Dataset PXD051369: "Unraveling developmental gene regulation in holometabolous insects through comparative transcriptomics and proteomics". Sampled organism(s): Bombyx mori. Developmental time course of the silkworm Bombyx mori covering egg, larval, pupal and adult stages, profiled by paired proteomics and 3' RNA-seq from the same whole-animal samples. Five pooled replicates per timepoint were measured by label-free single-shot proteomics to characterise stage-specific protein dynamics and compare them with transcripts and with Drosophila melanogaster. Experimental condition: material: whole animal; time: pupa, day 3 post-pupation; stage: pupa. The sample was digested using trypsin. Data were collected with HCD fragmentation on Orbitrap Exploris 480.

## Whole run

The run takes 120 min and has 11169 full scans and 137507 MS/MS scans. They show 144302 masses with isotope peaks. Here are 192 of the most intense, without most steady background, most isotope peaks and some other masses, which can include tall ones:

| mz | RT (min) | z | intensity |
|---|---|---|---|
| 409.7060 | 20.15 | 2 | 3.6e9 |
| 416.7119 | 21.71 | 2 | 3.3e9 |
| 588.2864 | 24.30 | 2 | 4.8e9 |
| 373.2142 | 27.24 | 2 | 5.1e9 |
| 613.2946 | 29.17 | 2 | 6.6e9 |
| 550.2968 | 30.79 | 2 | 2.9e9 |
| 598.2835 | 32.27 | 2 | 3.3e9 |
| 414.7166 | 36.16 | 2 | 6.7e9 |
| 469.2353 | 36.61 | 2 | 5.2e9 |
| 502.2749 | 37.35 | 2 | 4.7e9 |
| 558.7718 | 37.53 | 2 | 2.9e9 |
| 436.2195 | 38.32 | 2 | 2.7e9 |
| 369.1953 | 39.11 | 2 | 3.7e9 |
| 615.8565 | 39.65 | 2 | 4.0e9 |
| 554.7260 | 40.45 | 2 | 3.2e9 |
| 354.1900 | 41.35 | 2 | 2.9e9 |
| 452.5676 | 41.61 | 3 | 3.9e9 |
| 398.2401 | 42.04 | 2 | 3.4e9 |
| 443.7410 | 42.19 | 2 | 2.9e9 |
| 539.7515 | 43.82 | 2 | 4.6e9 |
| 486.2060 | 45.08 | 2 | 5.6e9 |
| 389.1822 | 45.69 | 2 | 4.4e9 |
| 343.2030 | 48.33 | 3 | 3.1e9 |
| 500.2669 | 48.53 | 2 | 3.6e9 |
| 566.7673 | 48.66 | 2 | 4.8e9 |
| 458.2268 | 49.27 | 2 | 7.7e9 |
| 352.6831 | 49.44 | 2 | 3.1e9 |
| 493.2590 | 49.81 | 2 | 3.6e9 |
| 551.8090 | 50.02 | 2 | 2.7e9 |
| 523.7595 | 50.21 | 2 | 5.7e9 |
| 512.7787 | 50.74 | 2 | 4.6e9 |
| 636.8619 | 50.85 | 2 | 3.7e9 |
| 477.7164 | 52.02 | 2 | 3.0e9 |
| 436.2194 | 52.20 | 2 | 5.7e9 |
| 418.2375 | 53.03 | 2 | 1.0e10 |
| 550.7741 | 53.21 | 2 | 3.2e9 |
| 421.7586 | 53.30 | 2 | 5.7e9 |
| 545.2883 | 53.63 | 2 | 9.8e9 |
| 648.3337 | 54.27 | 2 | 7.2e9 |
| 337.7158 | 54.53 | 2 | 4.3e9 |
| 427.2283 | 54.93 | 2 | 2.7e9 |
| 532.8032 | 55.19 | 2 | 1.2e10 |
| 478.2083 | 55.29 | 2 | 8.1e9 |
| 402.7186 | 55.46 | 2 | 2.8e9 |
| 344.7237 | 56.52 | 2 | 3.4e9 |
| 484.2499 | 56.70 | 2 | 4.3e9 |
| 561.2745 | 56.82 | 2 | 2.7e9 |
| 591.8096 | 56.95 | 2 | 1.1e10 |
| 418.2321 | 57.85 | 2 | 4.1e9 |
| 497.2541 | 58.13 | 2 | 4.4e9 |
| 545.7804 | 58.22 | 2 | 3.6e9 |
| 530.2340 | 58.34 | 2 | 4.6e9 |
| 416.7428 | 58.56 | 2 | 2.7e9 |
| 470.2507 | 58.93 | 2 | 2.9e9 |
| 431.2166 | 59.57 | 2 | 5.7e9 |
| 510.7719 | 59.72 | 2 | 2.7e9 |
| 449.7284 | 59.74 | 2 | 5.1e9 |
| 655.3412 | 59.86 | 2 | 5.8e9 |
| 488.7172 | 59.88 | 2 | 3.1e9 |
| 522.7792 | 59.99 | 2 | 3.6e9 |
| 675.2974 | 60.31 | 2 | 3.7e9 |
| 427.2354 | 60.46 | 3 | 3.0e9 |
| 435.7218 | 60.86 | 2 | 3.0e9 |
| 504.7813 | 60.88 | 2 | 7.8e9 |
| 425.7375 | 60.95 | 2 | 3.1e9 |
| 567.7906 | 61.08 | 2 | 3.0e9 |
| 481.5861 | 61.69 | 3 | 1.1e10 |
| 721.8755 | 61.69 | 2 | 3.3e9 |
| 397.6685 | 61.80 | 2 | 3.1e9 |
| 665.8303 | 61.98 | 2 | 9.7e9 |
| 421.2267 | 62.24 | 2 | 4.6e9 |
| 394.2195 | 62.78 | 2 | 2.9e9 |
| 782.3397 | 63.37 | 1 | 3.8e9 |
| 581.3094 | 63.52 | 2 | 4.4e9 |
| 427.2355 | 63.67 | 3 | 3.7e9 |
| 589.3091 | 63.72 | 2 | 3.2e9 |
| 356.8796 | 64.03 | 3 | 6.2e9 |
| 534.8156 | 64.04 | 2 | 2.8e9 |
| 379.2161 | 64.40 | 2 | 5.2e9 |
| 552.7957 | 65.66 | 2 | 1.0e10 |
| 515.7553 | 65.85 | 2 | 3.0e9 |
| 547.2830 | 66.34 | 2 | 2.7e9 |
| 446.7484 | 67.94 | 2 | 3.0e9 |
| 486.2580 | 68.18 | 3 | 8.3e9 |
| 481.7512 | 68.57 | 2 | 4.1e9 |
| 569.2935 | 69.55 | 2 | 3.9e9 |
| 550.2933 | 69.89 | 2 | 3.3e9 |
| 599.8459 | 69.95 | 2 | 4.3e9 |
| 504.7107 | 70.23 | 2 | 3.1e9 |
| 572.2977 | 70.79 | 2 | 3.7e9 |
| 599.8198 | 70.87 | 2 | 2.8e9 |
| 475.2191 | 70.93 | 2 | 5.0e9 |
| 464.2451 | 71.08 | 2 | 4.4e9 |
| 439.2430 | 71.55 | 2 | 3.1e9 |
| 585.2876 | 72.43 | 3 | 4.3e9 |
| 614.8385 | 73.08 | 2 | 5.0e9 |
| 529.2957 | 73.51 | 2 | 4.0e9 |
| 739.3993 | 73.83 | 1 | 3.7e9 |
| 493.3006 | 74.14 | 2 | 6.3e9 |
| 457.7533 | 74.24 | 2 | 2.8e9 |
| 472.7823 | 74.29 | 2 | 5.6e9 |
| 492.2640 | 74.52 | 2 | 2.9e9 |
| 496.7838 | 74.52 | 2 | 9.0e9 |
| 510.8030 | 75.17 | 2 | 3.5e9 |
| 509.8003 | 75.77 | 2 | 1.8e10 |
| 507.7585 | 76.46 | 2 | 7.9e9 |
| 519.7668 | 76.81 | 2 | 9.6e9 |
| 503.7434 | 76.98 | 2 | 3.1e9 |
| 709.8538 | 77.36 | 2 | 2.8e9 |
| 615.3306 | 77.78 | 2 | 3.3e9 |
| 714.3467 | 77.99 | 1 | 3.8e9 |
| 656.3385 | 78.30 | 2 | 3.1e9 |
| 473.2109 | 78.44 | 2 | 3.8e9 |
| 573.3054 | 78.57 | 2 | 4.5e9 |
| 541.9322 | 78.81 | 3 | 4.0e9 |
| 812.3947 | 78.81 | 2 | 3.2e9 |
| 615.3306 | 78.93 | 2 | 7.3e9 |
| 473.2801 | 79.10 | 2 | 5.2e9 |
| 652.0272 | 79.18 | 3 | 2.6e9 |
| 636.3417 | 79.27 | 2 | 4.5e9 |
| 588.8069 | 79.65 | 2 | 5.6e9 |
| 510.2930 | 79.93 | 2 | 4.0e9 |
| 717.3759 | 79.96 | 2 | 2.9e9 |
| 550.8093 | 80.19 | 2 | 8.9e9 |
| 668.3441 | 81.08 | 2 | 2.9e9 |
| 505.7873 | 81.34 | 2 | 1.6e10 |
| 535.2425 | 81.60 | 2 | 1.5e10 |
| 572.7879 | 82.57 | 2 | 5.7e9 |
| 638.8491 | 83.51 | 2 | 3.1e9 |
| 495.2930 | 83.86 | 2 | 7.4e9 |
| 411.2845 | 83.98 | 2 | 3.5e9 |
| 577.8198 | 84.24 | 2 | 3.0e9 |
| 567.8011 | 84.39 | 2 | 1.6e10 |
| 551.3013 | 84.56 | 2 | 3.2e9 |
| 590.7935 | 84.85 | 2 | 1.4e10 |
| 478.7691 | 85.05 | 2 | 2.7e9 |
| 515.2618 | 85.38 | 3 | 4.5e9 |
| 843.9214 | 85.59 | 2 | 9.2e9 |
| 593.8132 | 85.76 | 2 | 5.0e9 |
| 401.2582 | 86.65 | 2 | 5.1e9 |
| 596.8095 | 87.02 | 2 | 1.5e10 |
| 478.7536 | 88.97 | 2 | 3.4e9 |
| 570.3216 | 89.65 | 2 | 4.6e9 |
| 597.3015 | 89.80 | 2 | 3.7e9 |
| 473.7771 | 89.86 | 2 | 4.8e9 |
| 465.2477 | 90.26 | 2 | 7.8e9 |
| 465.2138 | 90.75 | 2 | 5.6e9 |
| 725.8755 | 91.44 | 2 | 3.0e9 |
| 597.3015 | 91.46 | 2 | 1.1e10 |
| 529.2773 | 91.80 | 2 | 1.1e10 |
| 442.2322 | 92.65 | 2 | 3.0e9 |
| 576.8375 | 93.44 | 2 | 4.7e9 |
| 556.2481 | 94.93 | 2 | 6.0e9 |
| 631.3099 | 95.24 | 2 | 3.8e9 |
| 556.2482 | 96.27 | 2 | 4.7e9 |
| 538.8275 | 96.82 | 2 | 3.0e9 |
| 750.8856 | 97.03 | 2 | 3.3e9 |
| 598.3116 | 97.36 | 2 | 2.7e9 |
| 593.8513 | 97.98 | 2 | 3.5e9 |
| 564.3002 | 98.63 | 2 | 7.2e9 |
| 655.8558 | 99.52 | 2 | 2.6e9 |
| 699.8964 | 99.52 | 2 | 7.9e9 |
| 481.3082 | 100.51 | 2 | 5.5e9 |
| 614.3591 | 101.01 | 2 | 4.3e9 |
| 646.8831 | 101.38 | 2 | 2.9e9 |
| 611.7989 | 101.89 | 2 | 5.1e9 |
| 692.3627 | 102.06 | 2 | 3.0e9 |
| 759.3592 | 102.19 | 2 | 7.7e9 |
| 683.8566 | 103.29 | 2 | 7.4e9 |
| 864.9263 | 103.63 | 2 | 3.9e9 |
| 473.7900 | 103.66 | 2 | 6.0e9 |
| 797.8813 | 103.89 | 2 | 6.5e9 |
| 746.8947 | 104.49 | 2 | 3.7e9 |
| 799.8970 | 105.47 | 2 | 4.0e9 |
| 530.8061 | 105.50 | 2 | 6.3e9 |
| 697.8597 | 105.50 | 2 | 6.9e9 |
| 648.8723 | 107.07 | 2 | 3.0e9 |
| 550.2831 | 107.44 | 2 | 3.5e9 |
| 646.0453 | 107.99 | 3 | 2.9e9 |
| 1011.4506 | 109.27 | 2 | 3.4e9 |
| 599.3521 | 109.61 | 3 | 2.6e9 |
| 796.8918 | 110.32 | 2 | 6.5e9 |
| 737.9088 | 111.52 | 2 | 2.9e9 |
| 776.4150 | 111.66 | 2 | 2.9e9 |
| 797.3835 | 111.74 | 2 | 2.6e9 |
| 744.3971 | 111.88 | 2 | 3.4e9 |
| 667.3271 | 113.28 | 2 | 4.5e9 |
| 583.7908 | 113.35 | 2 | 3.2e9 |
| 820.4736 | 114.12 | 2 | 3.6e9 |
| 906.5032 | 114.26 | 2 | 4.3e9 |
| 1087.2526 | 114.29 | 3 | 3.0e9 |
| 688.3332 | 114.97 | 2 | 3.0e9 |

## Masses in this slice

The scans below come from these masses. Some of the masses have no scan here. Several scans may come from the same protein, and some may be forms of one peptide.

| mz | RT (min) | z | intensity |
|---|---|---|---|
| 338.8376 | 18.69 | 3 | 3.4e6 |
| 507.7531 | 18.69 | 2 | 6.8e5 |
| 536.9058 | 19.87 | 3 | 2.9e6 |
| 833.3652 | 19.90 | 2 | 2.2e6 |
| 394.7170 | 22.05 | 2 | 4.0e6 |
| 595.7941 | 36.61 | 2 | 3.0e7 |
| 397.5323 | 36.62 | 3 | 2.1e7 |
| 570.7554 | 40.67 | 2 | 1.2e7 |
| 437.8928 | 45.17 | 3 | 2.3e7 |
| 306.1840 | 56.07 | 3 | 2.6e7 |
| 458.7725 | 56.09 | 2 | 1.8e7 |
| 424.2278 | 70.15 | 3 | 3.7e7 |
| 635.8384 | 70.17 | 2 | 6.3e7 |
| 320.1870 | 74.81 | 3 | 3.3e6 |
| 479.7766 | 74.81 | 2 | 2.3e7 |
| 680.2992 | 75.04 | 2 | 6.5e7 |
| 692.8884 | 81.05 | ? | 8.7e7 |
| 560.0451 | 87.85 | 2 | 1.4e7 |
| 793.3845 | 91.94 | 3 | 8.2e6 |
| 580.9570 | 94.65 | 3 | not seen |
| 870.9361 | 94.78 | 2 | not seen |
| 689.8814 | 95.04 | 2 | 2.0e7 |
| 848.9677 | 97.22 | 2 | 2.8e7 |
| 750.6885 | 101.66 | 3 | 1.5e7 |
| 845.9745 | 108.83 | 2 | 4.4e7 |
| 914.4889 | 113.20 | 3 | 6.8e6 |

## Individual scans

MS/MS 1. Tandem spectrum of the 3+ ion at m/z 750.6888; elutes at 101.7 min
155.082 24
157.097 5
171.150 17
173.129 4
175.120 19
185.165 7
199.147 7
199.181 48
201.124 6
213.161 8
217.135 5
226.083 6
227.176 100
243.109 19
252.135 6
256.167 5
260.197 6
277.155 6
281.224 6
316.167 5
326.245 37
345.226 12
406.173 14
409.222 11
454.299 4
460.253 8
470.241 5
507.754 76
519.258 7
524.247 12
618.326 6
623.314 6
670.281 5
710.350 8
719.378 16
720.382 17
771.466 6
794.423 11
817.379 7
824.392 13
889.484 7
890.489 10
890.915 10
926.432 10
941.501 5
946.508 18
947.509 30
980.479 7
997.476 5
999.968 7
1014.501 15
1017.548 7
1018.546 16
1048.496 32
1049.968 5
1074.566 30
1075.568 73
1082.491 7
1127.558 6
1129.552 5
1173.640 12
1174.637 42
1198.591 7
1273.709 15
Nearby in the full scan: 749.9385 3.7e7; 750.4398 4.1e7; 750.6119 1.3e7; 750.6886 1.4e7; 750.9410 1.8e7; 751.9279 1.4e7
Sequence: GPPFAFVEFEDPRDADDAVR, 90%
Protein: RRM domain-containing protein (A0A8R2GAW3)
Fragment ions: 155.082 = b2; 175.120 = y1; 252.135 = b3; 316.167 = PFA internal; 345.226 = y3; 460.253 = y4; 470.241 = b5; 507.754 = y9²⁺; 670.281 = PRDADD internal; 817.379 = y14²⁺; 890.915 = y15²⁺; 926.432 = y16²⁺; 997.476 = y9-NH3; 999.968 = y17²⁺; 1014.501 = y9; 1048.496 = y18²⁺

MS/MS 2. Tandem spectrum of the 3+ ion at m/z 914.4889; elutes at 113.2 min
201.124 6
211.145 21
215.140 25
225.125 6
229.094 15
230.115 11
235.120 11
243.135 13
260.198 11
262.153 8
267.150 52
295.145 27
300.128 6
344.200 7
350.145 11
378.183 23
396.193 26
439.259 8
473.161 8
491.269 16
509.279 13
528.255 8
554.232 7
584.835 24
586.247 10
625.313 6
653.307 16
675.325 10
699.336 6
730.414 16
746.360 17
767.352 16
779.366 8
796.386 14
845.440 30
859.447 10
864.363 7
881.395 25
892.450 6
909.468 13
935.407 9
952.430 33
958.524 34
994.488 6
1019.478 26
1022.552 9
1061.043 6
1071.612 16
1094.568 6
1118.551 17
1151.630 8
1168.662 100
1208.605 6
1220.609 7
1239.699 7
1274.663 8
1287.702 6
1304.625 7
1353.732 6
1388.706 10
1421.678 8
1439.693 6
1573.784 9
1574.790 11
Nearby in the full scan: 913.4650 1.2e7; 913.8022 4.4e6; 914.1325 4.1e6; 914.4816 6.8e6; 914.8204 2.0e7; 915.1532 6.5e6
Sequence: FFTLIPHDFGVNNAPLLDNNEIIK, 90%
Protein: Poly [ADP-ribose] polymerase (A0A8R1WHG7)
Fragment ions: 211.145 = IP internal; 215.140 = TL internal; 225.125 = EI-H2O internal; 229.094 = NN internal; 235.120 = PH internal; 243.135 = EI internal; 260.198 = y2; 267.150 = a2; 295.145 = b2; 350.145 = PHD internal; 378.183 = b3-H2O; 396.193 = b3; 439.259 = PLLD internal; 491.269 = b4-H2O; 509.279 = b4; 584.835 = y10²⁺; 653.307 = PHDFGV internal; 730.414 = y6; 845.440 = y7; 958.524 = y8; 1071.612 = y9; 1151.630 = y10-NH3; 1168.662 = y10; 1239.699 = y11; 1274.663 = b11; 1353.732 = y12; 1388.706 = b12; 1573.784 = b14; 1574.790 = b14 13C

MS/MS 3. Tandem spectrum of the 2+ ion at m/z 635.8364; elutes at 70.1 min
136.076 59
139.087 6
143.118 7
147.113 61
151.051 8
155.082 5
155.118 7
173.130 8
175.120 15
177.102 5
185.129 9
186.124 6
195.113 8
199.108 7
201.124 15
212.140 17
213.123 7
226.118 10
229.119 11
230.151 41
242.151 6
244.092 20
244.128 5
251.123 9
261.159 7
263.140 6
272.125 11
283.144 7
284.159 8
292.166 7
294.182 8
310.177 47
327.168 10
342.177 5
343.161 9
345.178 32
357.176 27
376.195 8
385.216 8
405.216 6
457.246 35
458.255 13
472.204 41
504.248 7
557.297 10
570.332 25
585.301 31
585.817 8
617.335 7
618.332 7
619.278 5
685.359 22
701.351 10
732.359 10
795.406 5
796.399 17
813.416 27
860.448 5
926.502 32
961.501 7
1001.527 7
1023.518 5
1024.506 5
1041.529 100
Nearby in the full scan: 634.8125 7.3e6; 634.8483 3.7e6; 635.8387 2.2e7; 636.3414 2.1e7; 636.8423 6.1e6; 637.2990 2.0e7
Sequence: TKDIQDLFYK, 99%
Protein: RRM domain-containing protein (A0A8R2GAW3)
Fragment ions: 136.076 = imm. Y; 147.113 = y1; 201.124 = DI-CO internal; 212.140 = b2-H2O; 213.123 = b2-NH3; 229.119 = DI internal; 230.151 = b2; 242.151 = IQ internal; 244.092 = QD internal; 244.128 = KD internal; 261.159 = LF internal; 292.166 = y2-H2O; 310.177 = y2; 327.168 = b3-H2O; 342.177 = b6-H2O²⁺; 345.178 = b3; 357.176 = DIQ internal; 457.246 = y3; 472.204 = DIQD internal; 504.248 = QDLF internal; 570.332 = y4; 685.359 = y5; 701.351 = b6; 795.406 = y6-H2O; 813.416 = y6; 926.502 = y7; 961.501 = b8; 1023.518 = y8-H2O; 1024.506 = y8-NH3; 1041.529 = y8

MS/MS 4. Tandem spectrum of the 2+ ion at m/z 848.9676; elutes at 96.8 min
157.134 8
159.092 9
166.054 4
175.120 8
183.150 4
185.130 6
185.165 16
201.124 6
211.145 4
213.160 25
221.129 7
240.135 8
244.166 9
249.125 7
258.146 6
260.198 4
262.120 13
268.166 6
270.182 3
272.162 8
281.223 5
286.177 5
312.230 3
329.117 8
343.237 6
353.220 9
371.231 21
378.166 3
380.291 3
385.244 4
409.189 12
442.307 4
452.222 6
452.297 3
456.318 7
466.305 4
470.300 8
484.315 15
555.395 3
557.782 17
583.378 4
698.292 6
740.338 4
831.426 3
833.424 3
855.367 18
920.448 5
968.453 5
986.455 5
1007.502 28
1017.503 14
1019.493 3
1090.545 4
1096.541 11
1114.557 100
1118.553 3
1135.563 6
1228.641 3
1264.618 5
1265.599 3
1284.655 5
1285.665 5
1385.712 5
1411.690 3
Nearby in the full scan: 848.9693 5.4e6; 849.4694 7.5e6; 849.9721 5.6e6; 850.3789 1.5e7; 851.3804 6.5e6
Sequence: VLVTGLPPSGSWQDLK, 99%
Protein: RRM domain-containing protein (A0A8R2GAW3)
Fragment ions: 159.092 = imm. W; 183.150 = LP-CO internal; 185.165 = a2; 201.124 = VT internal; 211.145 = LP internal; 213.160 = b2; 240.135 = VTG-H2O internal; 258.146 = VTG internal; 260.198 = y2; 268.166 = GLP internal; 272.162 = TGL internal; 312.230 = b3; 371.231 = LVTG internal; 442.307 = a5; 470.300 = b5; 557.782 = y10²⁺; 583.378 = b6; 833.424 = y7; 920.448 = y8; 1017.503 = y9; 1096.541 = y10-H2O; 1114.557 = y10; 1284.655 = y12; 1285.665 = y12 13C; 1385.712 = y13

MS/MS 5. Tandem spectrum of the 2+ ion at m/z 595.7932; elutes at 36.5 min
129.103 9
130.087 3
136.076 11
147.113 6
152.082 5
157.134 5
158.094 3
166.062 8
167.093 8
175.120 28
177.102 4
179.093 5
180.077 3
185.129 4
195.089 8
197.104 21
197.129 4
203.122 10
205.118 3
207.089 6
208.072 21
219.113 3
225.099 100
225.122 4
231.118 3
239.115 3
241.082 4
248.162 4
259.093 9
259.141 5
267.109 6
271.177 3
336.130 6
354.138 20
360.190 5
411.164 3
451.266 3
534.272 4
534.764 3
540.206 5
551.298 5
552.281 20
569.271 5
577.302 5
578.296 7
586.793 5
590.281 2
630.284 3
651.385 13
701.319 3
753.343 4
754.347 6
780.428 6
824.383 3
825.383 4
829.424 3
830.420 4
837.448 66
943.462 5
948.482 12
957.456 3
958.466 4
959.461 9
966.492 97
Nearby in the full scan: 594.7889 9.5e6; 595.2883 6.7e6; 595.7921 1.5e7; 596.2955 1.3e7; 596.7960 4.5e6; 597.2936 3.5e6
Sequence: SHEGEVTYIR, 99%
Protein: RRM domain-containing protein (A0A8R2GAW3)
Fragment ions: 136.076 = imm. Y; 158.094 = y1-NH3; 175.120 = y1; 197.104 = a2; 207.089 = b2-H2O; 225.099 = b2; 239.115 = HE-CO internal; 267.109 = HE internal; 271.177 = y2-NH3; 336.130 = b3-H2O; 354.138 = b3; 411.164 = b4; 451.266 = y3; 540.206 = b5; 552.281 = y9²⁺; 586.793 = prec-H2O²⁺; 651.385 = y5; 780.428 = y6; 837.448 = y7; 948.482 = y8-H2O; 966.492 = y8

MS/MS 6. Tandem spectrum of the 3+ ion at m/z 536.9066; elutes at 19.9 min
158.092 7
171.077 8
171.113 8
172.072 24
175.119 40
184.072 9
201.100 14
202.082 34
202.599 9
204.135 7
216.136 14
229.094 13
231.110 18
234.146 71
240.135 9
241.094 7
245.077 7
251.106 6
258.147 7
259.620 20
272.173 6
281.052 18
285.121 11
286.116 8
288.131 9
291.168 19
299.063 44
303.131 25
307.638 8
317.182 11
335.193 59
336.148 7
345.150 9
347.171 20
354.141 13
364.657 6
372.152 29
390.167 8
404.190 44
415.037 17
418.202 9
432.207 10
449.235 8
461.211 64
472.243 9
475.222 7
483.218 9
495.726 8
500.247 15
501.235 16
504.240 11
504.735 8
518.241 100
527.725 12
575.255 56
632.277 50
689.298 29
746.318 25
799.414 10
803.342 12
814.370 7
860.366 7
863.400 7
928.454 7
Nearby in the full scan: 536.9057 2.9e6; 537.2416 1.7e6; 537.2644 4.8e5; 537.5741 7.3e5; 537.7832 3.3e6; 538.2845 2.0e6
Sequence: VKEDYGGGGGGGGGGGGDR, 99%
Protein: RRM domain-containing protein (A0A8R2GAW3)
Fragment ions: 158.092 = y1-NH3; 172.072 = GGG internal; 175.119 = y1; 202.599 = y4²⁺; 229.094 = GGGG internal; 231.110 = y5²⁺; 240.135 = KE-H2O internal; 245.077 = ED internal; 251.106 = y6-NH3²⁺; 258.147 = KE internal; 259.620 = y6²⁺; 288.131 = y7²⁺; 307.638 = y8-H2O²⁺; 336.148 = y9-H2O²⁺; 345.150 = y9²⁺; 347.171 = y3; 364.657 = y10-H2O²⁺; 404.190 = y4; 461.211 = y5; 472.243 = b4; 575.255 = y7; 632.277 = y8; 689.298 = y9; 746.318 = y10; 803.342 = y11; 860.366 = y12; 863.400 = b9

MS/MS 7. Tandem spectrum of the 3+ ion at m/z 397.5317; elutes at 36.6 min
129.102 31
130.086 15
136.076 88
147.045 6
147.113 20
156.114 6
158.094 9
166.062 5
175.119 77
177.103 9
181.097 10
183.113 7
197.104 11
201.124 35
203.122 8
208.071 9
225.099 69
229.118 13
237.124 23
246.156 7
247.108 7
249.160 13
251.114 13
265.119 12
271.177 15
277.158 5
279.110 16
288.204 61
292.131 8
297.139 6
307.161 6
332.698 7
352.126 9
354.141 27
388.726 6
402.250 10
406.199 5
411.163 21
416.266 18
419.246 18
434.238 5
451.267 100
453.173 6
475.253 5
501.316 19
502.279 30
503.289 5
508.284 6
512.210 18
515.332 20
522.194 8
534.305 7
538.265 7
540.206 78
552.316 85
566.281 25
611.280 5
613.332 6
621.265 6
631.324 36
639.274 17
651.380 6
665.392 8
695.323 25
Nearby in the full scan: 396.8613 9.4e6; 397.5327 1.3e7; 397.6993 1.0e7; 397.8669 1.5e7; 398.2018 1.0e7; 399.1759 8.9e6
The same neutral mass as scan 5, in a different charge state and at about the same time. The peaks in common include scan 5's b2, b3, b4, b5, y1, y3 and y5.
Sequence: SHEGEVTYIR, 99%
Protein: RRM domain-containing protein (A0A8R2GAW3)
Fragment ions: 136.076 = imm. Y; 158.094 = y1-NH3; 175.119 = y1; 183.113 = VT-H2O internal; 197.104 = a2; 201.124 = VT internal; 225.099 = b2; 229.118 = EV internal; 237.124 = TY-CO internal; 247.108 = TY-H2O internal; 265.119 = TY internal; 271.177 = y2-NH3; 288.204 = y2; 354.141 = b3; 411.163 = b4; 434.238 = y3-NH3; 451.267 = y3; 453.173 = HEGE internal; 512.210 = a5; 522.194 = b5-H2O; 534.305 = y4-H2O; 540.206 = b5; 552.316 = y4; 611.280 = a6; 621.265 = b6-H2O; 639.274 = b6; 651.380 = y5

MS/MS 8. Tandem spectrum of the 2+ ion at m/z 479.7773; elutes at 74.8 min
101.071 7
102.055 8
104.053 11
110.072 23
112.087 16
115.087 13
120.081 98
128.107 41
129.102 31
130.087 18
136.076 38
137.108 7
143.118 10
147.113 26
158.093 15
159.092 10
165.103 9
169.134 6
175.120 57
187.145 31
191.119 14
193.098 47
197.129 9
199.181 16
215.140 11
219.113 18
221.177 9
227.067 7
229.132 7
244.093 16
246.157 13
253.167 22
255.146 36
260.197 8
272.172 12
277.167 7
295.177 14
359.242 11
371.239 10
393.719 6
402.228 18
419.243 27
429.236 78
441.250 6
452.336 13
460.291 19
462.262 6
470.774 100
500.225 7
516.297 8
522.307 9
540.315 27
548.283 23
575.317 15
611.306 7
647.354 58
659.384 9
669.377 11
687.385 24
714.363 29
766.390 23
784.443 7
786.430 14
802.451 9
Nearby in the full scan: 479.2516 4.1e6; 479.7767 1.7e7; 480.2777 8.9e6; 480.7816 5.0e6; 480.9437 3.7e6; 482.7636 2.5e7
Sequence: [Acetyl]-LRVEFPR, 85%; or anything else, 15%
Protein: RRM domain-containing protein (A0A8R2GAW3)
Fragment ions: 102.055 = imm. E; 112.087 = imm. R-NH3; 120.081 = imm. F; 128.107 = a1; 158.093 = y1-NH3; 175.120 = y1; 255.146 = y2-NH3; 272.172 = y2; 295.177 = b2-NH3; 393.719 = y6-NH3²⁺; 402.228 = y6²⁺; 419.243 = y3; 470.774 = prec-H2O²⁺; 522.307 = b4-H2O; 540.315 = b4; 548.283 = y4; 647.354 = y5; 669.377 = b5-H2O; 687.385 = b5; 784.443 = b6; 786.430 = y6-NH3

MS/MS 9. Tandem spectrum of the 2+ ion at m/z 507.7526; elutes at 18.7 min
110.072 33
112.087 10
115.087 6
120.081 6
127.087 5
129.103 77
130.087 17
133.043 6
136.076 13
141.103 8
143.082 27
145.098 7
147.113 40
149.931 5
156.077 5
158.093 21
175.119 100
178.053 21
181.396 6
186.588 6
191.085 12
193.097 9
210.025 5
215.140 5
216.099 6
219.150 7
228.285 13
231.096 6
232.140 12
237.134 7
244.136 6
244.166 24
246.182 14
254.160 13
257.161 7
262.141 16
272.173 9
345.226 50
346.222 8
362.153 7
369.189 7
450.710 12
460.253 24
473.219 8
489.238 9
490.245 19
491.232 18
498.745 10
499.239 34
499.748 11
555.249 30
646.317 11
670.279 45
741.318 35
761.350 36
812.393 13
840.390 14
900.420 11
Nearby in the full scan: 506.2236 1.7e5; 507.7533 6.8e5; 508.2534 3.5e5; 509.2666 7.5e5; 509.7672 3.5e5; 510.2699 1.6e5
Compared with scan 1, this peptide measures about 1235.55 Da lighter. Recurring here: that scan's y1, y3 and y4.
Sequence: PRDADDAVR, 99%
Protein: RRM domain-containing protein (A0A8R2GAW3)
Fragment ions: 112.087 = imm. R-NH3; 158.093 = y1-NH3; 175.119 = y1; 237.134 = b2-NH3; 254.160 = b2; 257.161 = y2-NH3; 345.226 = y3; 362.153 = b7-H2O²⁺; 369.189 = b3; 450.710 = y8-NH3²⁺; 460.253 = y4; 498.745 = prec-H2O²⁺; 499.239 = prec-NH3²⁺; 555.249 = b5; 646.317 = y6; 670.279 = b6; 741.318 = b7; 761.350 = y7; 812.393 = a8; 840.390 = b8; 900.420 = y8-NH3

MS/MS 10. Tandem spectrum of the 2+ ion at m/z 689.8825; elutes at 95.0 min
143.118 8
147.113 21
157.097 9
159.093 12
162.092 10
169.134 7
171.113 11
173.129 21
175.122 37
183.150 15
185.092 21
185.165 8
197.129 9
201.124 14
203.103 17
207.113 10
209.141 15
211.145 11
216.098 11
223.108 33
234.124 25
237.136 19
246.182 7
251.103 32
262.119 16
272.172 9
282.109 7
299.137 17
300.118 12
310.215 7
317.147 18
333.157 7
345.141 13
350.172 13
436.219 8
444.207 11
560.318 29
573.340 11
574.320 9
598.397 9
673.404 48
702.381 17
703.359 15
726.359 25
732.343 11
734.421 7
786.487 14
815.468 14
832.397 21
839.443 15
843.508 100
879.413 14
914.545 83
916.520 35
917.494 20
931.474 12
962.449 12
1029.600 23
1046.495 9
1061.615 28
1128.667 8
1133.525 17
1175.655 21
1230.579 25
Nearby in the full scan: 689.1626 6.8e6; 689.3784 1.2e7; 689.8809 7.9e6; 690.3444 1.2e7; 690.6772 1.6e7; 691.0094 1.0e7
Sequence: TTNFAGIISQGLR picked at isotope +1, 99%
Protein: Poly [ADP-ribose] polymerase (A0A8R1WHG7)
Fragment ions: 175.122 = y1; 185.092 = b2-H2O; 203.103 = b2; 299.137 = b3-H2O; 300.118 = b3-NH3; 317.147 = b3; 333.157 = NFA internal; 560.318 = y5; 673.404 = y6; 786.487 = y7; 843.508 = y8; 914.545 = y9; 1061.615 = y10; 1175.655 = y11

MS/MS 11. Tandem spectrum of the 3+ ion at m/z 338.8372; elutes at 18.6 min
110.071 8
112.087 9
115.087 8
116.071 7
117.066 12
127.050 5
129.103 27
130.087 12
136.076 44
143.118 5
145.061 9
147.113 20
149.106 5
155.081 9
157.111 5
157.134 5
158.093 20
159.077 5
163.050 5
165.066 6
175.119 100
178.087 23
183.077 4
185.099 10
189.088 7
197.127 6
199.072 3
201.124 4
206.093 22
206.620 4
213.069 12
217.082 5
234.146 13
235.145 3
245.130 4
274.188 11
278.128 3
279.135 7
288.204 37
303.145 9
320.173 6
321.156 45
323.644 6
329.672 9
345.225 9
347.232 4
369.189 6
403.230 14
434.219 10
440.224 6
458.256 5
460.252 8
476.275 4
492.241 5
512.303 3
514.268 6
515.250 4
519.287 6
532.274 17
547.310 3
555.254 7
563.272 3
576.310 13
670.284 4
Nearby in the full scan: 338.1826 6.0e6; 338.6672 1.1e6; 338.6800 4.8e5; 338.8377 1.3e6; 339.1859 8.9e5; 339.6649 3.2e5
Same neutral mass as scan 9, in a different charge state and at about the same time. The peaks in common include that scan's b3, b5, b6, y1, y3 and y4.
Sequence: PRDADDAVR, 99%
Protein: RRM domain-containing protein (A0A8R2GAW3)
Fragment ions: 112.087 = imm. R-NH3; 157.111 = y1-H2O; 158.093 = y1-NH3; 175.119 = y1; 185.099 = b3²⁺; 274.188 = y2; 278.128 = b5²⁺; 279.135 = y5-H2O²⁺; 345.225 = y3; 369.189 = b3; 440.224 = b4; 460.252 = y4; 555.254 = b5; 670.284 = b6

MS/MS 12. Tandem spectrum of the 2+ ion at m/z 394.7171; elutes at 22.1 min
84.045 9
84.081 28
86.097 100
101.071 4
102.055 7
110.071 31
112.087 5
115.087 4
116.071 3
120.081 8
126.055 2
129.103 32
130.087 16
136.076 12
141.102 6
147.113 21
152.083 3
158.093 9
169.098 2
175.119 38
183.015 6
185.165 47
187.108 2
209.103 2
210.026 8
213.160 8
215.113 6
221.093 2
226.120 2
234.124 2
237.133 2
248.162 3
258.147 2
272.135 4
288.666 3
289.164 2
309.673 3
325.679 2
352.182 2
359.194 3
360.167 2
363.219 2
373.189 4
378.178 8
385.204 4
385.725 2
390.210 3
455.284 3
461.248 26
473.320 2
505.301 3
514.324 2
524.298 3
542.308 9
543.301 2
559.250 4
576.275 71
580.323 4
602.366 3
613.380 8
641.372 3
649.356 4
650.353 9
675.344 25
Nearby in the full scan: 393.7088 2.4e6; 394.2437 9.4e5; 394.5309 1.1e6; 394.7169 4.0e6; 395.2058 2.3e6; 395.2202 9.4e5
Sequence: IVDATNR, 99%
Protein: Poly [ADP-ribose] polymerase (A0A8R1WHG7)
Fragment ions: 86.097 = imm. L/I; 112.087 = imm. R-NH3; 158.093 = y1-NH3; 175.119 = y1; 185.165 = a2; 213.160 = b2; 272.135 = y2-NH3; 289.164 = y2; 390.210 = y3; 461.248 = y4; 559.250 = y5-NH3; 576.275 = y5; 675.344 = y6

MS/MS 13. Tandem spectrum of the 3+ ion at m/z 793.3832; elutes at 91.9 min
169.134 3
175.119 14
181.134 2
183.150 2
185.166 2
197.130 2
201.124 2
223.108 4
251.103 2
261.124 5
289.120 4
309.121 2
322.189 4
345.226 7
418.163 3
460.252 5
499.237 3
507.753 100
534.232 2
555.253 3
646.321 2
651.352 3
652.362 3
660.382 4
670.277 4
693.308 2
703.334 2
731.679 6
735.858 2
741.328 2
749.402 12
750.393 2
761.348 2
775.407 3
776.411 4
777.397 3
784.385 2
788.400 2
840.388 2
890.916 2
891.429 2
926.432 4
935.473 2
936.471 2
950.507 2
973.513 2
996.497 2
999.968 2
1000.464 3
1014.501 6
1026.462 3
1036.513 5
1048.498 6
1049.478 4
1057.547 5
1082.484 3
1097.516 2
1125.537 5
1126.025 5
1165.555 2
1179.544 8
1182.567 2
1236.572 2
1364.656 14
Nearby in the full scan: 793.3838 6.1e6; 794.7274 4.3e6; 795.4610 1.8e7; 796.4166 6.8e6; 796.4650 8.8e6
Relative to scan 1, this peptide measures about 128.08 Da heavier. Recurring here: that scan's y3, y4, y9, y9²⁺, y15²⁺, y16²⁺, y17²⁺ and y18²⁺.
Sequence: KGPPFAFVEFEDPRDADDAVR, 99%
Protein: RRM domain-containing protein (A0A8R2GAW3)
Fragment ions: 175.119 = y1; 345.226 = y3; 460.252 = y4; 499.237 = y9-NH3²⁺; 507.753 = y9²⁺; 555.253 = PRDAD internal; 646.321 = y6; 703.334 = y12²⁺; 731.679 = y19³⁺; 761.348 = y7; 890.916 = y15²⁺; 926.432 = y16²⁺; 973.513 = b9; 996.497 = y9-H2O; 999.968 = y17²⁺; 1000.464 = y17²⁺ 13C; 1014.501 = y9; 1048.498 = y18²⁺; 1125.537 = y20²⁺; 1364.656 = b12

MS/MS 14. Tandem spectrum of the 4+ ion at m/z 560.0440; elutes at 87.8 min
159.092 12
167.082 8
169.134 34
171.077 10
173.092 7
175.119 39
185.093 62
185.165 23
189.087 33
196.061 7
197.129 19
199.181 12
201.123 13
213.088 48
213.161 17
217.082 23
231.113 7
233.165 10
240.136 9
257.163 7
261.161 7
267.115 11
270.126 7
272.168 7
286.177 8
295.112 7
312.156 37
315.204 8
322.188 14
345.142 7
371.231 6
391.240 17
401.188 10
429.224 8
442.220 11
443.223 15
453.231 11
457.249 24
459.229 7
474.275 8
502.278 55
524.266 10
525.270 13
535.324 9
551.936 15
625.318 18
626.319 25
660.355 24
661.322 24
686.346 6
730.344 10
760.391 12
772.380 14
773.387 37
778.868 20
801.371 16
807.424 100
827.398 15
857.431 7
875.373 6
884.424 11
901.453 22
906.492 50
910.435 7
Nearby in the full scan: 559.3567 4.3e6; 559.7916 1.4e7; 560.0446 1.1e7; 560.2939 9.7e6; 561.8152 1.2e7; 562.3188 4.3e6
Sequence: VLVTGLPPSGSWQDLKDHMR picked at isotope +1, 85%; or anything else, 15%
Protein: RRM domain-containing protein (A0A8R2GAW3)
Fragment ions: 159.092 = imm. W; 175.119 = y1; 185.165 = a2; 213.161 = b2; 443.223 = y3; 551.936 = y14³⁺; 686.346 = y5; 730.344 = y12²⁺; 778.868 = y13²⁺; 827.398 = y14²⁺

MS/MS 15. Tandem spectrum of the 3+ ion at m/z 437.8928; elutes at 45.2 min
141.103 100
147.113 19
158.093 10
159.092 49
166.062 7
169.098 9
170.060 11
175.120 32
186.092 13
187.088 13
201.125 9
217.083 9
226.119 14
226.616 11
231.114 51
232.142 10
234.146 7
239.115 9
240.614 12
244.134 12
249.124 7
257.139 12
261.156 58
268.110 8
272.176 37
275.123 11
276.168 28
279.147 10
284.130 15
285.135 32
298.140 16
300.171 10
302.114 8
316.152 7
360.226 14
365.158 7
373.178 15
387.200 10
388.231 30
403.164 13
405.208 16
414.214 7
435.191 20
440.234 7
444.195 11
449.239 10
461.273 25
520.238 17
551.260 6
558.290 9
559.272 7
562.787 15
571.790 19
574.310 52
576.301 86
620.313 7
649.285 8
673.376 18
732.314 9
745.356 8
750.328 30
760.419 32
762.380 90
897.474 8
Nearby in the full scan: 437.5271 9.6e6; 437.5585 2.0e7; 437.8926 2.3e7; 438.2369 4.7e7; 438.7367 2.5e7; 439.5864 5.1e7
Sequence: APSGTHSVWGVGR picked at isotope +1, 99%
Protein: Poly [ADP-ribose] polymerase (A0A8R1WHG7)
Fragment ions: 141.103 = a2; 158.093 = y1-NH3; 159.092 = imm. W; 169.098 = b2; 175.120 = y1; 232.142 = y2; 279.147 = y5-NH3²⁺; 388.231 = y4; 440.234 = y8-H2O²⁺; 449.239 = y8²⁺; 551.260 = b6; 562.787 = y11-H2O²⁺; 571.790 = y11²⁺; 574.310 = y5; 620.313 = y12²⁺; 673.376 = y6; 760.419 = y7; 897.474 = y8

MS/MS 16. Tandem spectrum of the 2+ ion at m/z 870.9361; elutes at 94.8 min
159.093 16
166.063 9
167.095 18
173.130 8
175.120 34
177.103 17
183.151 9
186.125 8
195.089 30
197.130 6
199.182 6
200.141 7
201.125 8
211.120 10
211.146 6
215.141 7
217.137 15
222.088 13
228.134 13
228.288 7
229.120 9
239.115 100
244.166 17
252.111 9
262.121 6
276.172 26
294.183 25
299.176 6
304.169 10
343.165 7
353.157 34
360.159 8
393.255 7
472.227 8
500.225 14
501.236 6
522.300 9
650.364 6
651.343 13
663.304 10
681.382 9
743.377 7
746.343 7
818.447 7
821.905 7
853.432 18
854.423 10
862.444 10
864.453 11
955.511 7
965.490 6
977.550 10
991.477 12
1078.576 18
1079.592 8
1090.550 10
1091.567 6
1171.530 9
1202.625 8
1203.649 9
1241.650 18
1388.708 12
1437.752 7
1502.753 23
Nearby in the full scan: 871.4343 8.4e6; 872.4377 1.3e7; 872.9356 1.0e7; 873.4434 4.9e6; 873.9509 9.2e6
Sequence: THNFYTLNVEEVFK, 99%
Protein: Poly [ADP-ribose] polymerase (A0A8R1WHG7)
Fragment ions: 211.120 = a2; 239.115 = b2; 276.172 = y2-H2O; 294.183 = y2; 343.165 = NVE internal; 353.157 = b3; 393.255 = y3; 500.225 = b4; 522.300 = y4; 651.343 = y5; 663.304 = b5; 743.377 = y12-NH3²⁺; 746.343 = b6-H2O; 864.453 = y7; 977.550 = y8; 991.477 = b8; 1078.576 = y9; 1090.550 = b9; 1241.650 = y10; 1388.708 = y11; 1502.753 = y12

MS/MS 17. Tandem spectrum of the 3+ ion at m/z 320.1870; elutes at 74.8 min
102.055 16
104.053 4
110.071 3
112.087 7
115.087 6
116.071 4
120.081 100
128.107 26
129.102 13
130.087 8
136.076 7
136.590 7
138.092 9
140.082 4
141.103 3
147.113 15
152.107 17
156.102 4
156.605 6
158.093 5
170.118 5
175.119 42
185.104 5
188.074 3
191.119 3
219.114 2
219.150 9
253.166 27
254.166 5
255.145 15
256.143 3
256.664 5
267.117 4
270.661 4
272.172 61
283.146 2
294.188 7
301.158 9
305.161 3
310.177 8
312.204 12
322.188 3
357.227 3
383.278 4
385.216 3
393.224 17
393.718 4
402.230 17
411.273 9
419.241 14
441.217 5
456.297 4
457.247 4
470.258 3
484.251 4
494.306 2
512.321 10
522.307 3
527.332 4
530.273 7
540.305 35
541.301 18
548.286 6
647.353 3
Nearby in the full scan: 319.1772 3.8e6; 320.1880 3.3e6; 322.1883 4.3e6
Same neutral mass as scan 8, at another charge and at about the same time. Shared peaks include scan 8's y1, y2, y3, y4, y5 and y6²⁺.
Sequence: [Acetyl]-LRVEFPR, 90%
Protein: RRM domain-containing protein (A0A8R2GAW3)
Fragment ions: 102.055 = imm. E; 112.087 = imm. R-NH3; 120.081 = imm. F; 128.107 = a1; 136.590 = y2²⁺; 156.102 = b1; 156.605 = b2²⁺; 158.093 = y1-NH3; 175.119 = y1; 255.145 = y2-NH3; 270.661 = b4²⁺; 272.172 = y2; 312.204 = b2; 383.278 = a3; 393.224 = y6-H2O²⁺; 393.718 = y6-NH3²⁺; 402.230 = y6²⁺; 411.273 = b3; 419.241 = y3; 522.307 = b4-H2O; 530.273 = y4-H2O; 548.286 = y4; 647.353 = y5

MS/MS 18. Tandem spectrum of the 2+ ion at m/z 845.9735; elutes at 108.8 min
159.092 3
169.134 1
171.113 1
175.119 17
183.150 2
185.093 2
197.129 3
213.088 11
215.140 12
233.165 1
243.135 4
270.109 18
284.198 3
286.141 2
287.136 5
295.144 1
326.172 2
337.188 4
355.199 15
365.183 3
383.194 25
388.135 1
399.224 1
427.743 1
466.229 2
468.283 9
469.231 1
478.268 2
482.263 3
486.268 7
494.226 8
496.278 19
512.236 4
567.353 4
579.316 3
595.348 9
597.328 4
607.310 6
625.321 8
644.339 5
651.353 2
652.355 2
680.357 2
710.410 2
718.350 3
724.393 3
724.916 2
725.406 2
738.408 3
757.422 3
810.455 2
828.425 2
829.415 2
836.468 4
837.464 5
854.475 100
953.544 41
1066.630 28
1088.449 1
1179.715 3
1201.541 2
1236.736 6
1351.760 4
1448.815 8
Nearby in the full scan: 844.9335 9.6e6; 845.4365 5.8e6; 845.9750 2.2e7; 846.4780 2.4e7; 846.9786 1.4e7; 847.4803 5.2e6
Sequence: ELPDGLIVPLGTPVDR, 99%
Protein: Poly [ADP-ribose] polymerase (A0A8R1WHG7)
Fragment ions: 169.134 = VP-CO internal; 171.113 = GL internal; 175.119 = y1; 185.093 = PD-CO internal; 197.129 = VP internal; 213.088 = PD internal; 215.140 = a2; 243.135 = b2; 270.109 = PDG internal; 284.198 = GLI internal; 286.141 = DGL internal; 326.172 = LPD internal; 355.199 = GTPV internal; 383.194 = LPDG internal; 399.224 = DGLI internal; 427.743 = y8²⁺; 486.268 = y4; 494.226 = b5-H2O; 496.278 = PDGLI internal; 512.236 = b5; 595.348 = PDGLIV internal; 597.328 = a6; 607.310 = b6-H2O; 625.321 = b6; 644.339 = y6; 710.410 = a7; 724.916 = y14²⁺; 738.408 = b7; 757.422 = y7; 836.468 = y8-H2O; 854.475 = y8; 953.544 = y9; 1066.630 = y10; 1179.715 = y11; 1236.736 = y12; 1351.760 = y13; 1448.815 = y14

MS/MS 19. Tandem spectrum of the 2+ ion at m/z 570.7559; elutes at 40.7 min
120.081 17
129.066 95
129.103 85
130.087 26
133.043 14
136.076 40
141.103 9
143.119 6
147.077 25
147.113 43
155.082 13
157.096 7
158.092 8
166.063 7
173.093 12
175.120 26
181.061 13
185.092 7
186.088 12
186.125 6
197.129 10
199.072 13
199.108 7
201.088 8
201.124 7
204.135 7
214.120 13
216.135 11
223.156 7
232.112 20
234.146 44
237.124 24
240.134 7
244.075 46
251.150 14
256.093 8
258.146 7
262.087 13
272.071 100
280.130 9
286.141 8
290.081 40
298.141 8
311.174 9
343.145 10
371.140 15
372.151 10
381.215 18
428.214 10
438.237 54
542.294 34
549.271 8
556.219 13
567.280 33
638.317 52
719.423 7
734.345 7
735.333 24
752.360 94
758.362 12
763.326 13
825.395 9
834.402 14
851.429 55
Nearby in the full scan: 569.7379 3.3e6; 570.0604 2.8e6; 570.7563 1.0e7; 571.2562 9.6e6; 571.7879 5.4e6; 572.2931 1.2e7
Sequence: EC[Carbamidomethyl]VNAEGFSK, 99%
Protein: Poly [ADP-ribose] polymerase (A0A8R1WHG7)
Fragment ions: 120.081 = imm. F; 129.103 = y1-H2O; 130.087 = y1-NH3; 133.043 = imm. C(cam); 147.113 = y1; 158.092 = NA-CO internal; 173.093 = AE-CO internal; 186.088 = NA internal; 186.125 = VN-CO internal; 201.088 = AE internal; 214.120 = VN internal; 216.135 = y2-H2O; 234.146 = y2; 262.087 = a2; 272.071 = b2-H2O; 290.081 = b2; 371.140 = b3-H2O; 372.151 = NAEG internal; 381.215 = y3; 438.237 = y4; 549.271 = y5-H2O; 556.219 = b5-H2O; 567.280 = y5; 638.317 = y6; 734.345 = y7-H2O; 735.333 = y7-NH3; 752.360 = y7; 834.402 = y8-NH3; 851.429 = y8

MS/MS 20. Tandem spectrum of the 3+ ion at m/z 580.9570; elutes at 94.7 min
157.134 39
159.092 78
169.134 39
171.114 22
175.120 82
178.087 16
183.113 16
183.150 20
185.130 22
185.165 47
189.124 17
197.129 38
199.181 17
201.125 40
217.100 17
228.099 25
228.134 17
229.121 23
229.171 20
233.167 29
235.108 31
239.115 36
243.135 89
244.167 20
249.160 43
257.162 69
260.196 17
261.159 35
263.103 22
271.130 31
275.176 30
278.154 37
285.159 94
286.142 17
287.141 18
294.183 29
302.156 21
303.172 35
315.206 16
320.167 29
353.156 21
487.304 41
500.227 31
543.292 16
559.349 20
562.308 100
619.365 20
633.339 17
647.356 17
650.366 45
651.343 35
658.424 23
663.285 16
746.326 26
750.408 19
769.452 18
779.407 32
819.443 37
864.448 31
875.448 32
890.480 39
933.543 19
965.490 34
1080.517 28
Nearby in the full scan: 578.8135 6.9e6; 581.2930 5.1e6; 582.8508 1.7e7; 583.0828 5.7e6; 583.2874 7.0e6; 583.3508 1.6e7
The same neutral mass as scan 16, in a different charge state and at about the same time. The peaks in common include that scan's b2, b3, b4, y2, y5 and y7.
Sequence: THNFYTLNVEEVFK, 90%
Protein: Poly [ADP-ribose] polymerase (A0A8R1WHG7)
Fragment ions: 197.129 = y3²⁺; 239.115 = b2; 294.183 = y2; 353.156 = b3; 500.227 = b4; 651.343 = y5; 663.285 = b5; 746.326 = b6-H2O; 750.408 = y6; 864.448 = y7

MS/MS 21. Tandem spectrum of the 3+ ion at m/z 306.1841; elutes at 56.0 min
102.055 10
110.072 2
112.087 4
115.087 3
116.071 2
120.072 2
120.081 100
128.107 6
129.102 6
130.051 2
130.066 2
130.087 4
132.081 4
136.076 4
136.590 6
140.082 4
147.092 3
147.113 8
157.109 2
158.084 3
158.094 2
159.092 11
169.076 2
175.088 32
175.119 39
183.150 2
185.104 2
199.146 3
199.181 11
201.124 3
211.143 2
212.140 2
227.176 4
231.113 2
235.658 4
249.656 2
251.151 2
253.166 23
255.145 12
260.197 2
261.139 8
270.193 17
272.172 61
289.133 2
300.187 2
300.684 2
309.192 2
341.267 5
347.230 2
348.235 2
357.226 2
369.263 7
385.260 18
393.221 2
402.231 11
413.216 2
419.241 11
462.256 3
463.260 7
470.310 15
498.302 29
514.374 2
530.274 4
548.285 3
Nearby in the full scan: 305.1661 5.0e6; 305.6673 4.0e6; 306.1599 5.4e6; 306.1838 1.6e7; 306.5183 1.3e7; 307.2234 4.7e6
Against scan 17, this peptide measures about 42.01 Da lighter. Shared peaks include that scan's y1, y2, y2²⁺, y3, y4 and y6²⁺. Moved by the same mass, divided by the ion's charge: that scan's b2 to 270.193, b3 to 369.263, b4²⁺ to 249.656.
Sequence: LRVEFPR, 99%
Protein: RRM domain-containing protein (A0A8R2GAW3)
Fragment ions: 102.055 = imm. E; 112.087 = imm. R-NH3; 120.081 = imm. F; 136.590 = y2²⁺; 157.109 = y1-H2O; 158.094 = y1-NH3; 175.119 = y1; 249.656 = b4²⁺; 253.166 = b2-NH3; 255.145 = y2-NH3; 270.193 = b2; 272.172 = y2; 341.267 = a3; 369.263 = b3; 402.231 = y6²⁺; 419.241 = y3; 470.310 = a4; 498.302 = b4; 530.274 = y4-H2O; 548.285 = y4

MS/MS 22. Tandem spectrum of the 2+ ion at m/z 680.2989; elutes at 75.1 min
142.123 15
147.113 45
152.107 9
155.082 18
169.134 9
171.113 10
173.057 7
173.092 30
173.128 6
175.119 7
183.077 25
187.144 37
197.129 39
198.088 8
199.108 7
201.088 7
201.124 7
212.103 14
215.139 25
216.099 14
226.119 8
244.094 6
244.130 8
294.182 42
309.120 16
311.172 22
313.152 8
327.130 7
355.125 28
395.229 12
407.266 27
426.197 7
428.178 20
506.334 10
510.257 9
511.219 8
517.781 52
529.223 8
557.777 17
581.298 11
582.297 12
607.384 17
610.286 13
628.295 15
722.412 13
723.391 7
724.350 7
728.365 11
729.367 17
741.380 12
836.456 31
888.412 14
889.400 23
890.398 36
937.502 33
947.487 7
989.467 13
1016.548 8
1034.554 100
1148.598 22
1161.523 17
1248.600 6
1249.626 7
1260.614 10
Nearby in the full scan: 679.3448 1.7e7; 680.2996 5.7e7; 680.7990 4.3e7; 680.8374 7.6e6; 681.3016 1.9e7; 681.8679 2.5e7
Sequence: EAGDVC[Carbamidomethyl]FADTFK, 99%
Protein: RRM domain-containing protein (A0A8R2GAW3)
Fragment ions: 147.113 = y1; 173.092 = a2; 183.077 = b2-H2O; 201.088 = b2; 294.182 = y2; 355.125 = b4-H2O; 395.229 = y3; 510.257 = y4; 581.298 = y5; 728.365 = y6

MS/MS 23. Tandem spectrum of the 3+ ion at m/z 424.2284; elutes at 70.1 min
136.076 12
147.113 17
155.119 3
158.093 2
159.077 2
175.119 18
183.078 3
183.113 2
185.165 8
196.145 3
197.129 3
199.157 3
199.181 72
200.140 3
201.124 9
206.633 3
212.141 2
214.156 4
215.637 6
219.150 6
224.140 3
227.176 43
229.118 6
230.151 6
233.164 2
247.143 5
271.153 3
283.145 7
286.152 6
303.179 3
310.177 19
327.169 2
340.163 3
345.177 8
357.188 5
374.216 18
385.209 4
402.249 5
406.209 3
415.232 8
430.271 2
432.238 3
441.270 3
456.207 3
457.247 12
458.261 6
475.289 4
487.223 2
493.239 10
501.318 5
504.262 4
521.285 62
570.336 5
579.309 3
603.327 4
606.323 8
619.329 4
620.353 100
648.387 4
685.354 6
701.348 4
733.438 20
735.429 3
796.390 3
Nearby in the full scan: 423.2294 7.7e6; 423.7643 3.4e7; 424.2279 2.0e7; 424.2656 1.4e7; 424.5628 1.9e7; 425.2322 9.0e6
Same neutral mass as scan 3, in a different charge state and at about the same time. The peaks in common include that scan's b2, b3, b6, y1, y2, y3, y4 and y5.
Sequence: TKDIQDLFYK, 99%
Protein: RRM domain-containing protein (A0A8R2GAW3)
Fragment ions: 136.076 = imm. Y; 147.113 = y1; 212.141 = b2-H2O; 230.151 = b2; 310.177 = y2; 327.169 = b3-H2O; 345.177 = b3; 457.247 = y3; 458.261 = b4; 570.336 = y4; 685.354 = y5; 701.348 = b6; 796.390 = y6-NH3

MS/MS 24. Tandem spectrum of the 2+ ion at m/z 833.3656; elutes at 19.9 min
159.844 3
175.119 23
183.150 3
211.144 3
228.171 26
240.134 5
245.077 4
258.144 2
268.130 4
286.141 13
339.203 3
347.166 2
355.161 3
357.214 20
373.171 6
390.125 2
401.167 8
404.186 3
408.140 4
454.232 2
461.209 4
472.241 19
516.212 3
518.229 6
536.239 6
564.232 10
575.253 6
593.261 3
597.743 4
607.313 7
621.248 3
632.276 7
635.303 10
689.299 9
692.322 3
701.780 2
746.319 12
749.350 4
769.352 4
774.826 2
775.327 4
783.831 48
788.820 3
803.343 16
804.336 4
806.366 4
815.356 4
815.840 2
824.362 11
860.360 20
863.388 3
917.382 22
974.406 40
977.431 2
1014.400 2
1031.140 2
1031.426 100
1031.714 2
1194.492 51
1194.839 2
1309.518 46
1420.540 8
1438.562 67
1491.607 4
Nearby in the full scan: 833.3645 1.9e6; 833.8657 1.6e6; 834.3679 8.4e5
Relative to scan 6, this peptide measures about 57.02 Da heavier. The peaks in common include that scan's b4, b9 and y1. Shifted by that mass: scan 6's y3 to 404.186, y4 to 461.209, y5 to 518.229, y7 to 632.276, y8 to 689.299.
Sequence: VKEDYGGGGGGGGGGGGD[Carbamidomethyl]R, 75%; or anything else, 25%
Protein: RRM domain-containing protein (A0A8R2GAW3), if the peptide is right
Fragment ions: 175.119 = y1; 211.144 = b2-NH3; 228.171 = b2; 240.134 = KE-H2O internal; 245.077 = ED internal; 258.144 = KE internal; 339.203 = b3-H2O; 347.166 = y2; 355.161 = KED-H2O internal; 357.214 = b3; 373.171 = KED internal; 404.186 = y3; 408.140 = EDY internal; 454.232 = b4-H2O; 461.209 = y4; 472.241 = b4; 516.212 = y14²⁺; 518.229 = y5; 536.239 = KEDY internal; 575.253 = y6; 597.743 = y15²⁺; 607.313 = a5; 632.276 = y7; 635.303 = b5; 689.299 = y8; 692.322 = b6; 746.319 = y9; 749.350 = b7; 774.826 = y18-H2O²⁺; 775.327 = y18-NH3²⁺; 783.831 = y18²⁺; 803.343 = y10; 806.366 = b8; 824.362 = prec-H2O²⁺; 860.360 = y11; 863.388 = b9; 917.382 = y12; 974.406 = y13; 977.431 = b11; 1014.400 = y14-NH3; 1031.426 = y14; 1194.492 = y15; 1309.518 = y16; 1420.540 = y17-H2O; 1438.562 = y17; 1491.607 = b18

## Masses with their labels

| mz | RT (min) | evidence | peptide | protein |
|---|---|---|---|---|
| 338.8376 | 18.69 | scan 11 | PRDADDAVR | RRM domain-containing protein (A0A8R2GAW3) |
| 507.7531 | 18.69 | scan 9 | PRDADDAVR | RRM domain-containing protein (A0A8R2GAW3) |
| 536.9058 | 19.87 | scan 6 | VKEDYGGGGGGGGGGGGDR | RRM domain-containing protein (A0A8R2GAW3) |
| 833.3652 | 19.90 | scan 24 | VKEDYGGGGGGGGGGGGD[Carbamidomethyl]R (uncertain) | RRM domain-containing protein (A0A8R2GAW3), if the peptide is right |
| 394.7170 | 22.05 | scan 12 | IVDATNR | Poly [ADP-ribose] polymerase (A0A8R1WHG7) |
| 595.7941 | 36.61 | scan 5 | SHEGEVTYIR | RRM domain-containing protein (A0A8R2GAW3) |
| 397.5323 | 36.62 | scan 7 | SHEGEVTYIR | RRM domain-containing protein (A0A8R2GAW3) |
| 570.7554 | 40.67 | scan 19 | EC[Carbamidomethyl]VNAEGFSK | Poly [ADP-ribose] polymerase (A0A8R1WHG7) |
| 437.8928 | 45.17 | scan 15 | APSGTHSVWGVGR picked at isotope +1 | Poly [ADP-ribose] polymerase (A0A8R1WHG7) |
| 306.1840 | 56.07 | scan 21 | LRVEFPR | RRM domain-containing protein (A0A8R2GAW3) |
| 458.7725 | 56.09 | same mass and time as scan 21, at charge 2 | LRVEFPR | RRM domain-containing protein (A0A8R2GAW3) |
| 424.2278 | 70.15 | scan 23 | TKDIQDLFYK | RRM domain-containing protein (A0A8R2GAW3) |
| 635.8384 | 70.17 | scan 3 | TKDIQDLFYK | RRM domain-containing protein (A0A8R2GAW3) |
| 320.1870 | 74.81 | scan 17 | [Acetyl]-LRVEFPR | RRM domain-containing protein (A0A8R2GAW3) |
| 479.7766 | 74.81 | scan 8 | [Acetyl]-LRVEFPR | RRM domain-containing protein (A0A8R2GAW3) |
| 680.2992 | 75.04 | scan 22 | EAGDVC[Carbamidomethyl]FADTFK | RRM domain-containing protein (A0A8R2GAW3) |
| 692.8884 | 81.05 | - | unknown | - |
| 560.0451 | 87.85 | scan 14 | VLVTGLPPSGSWQDLKDHMR picked at isotope +1 | RRM domain-containing protein (A0A8R2GAW3) |
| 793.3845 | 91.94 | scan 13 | KGPPFAFVEFEDPRDADDAVR | RRM domain-containing protein (A0A8R2GAW3) |
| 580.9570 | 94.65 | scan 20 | THNFYTLNVEEVFK | Poly [ADP-ribose] polymerase (A0A8R1WHG7) |
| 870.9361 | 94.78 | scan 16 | THNFYTLNVEEVFK | Poly [ADP-ribose] polymerase (A0A8R1WHG7) |
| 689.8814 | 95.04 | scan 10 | TTNFAGIISQGLR picked at isotope +1 | Poly [ADP-ribose] polymerase (A0A8R1WHG7) |
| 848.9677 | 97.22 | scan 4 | VLVTGLPPSGSWQDLK | RRM domain-containing protein (A0A8R2GAW3) |
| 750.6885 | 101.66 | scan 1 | GPPFAFVEFEDPRDADDAVR | RRM domain-containing protein (A0A8R2GAW3) |
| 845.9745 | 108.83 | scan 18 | ELPDGLIVPLGTPVDR | Poly [ADP-ribose] polymerase (A0A8R1WHG7) |
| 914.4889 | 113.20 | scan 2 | FFTLIPHDFGVNNAPLLDNNEIIK | Poly [ADP-ribose] polymerase (A0A8R1WHG7) |

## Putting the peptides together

- Scans 1, 3, 4, 5, 6, 7, 8, 9, 11, 13, 14, 17, 21, 22 and 23: 10 peptides of RRM domain-containing protein (A0A8R2GAW3). These scans cover residues 25-34, 47-67, 79-85, 120-151 and 179-207 of its 242 residues. Scan 24 may belong here too.
- Scans 2, 10, 12, 15, 16, 18, 19 and 20: 7 peptides of Poly [ADP-ribose] polymerase (A0A8R1WHG7). These scans cover residues 720-750, 815-828, 856-868, 921-943 and 953-968 of its 1000 residues.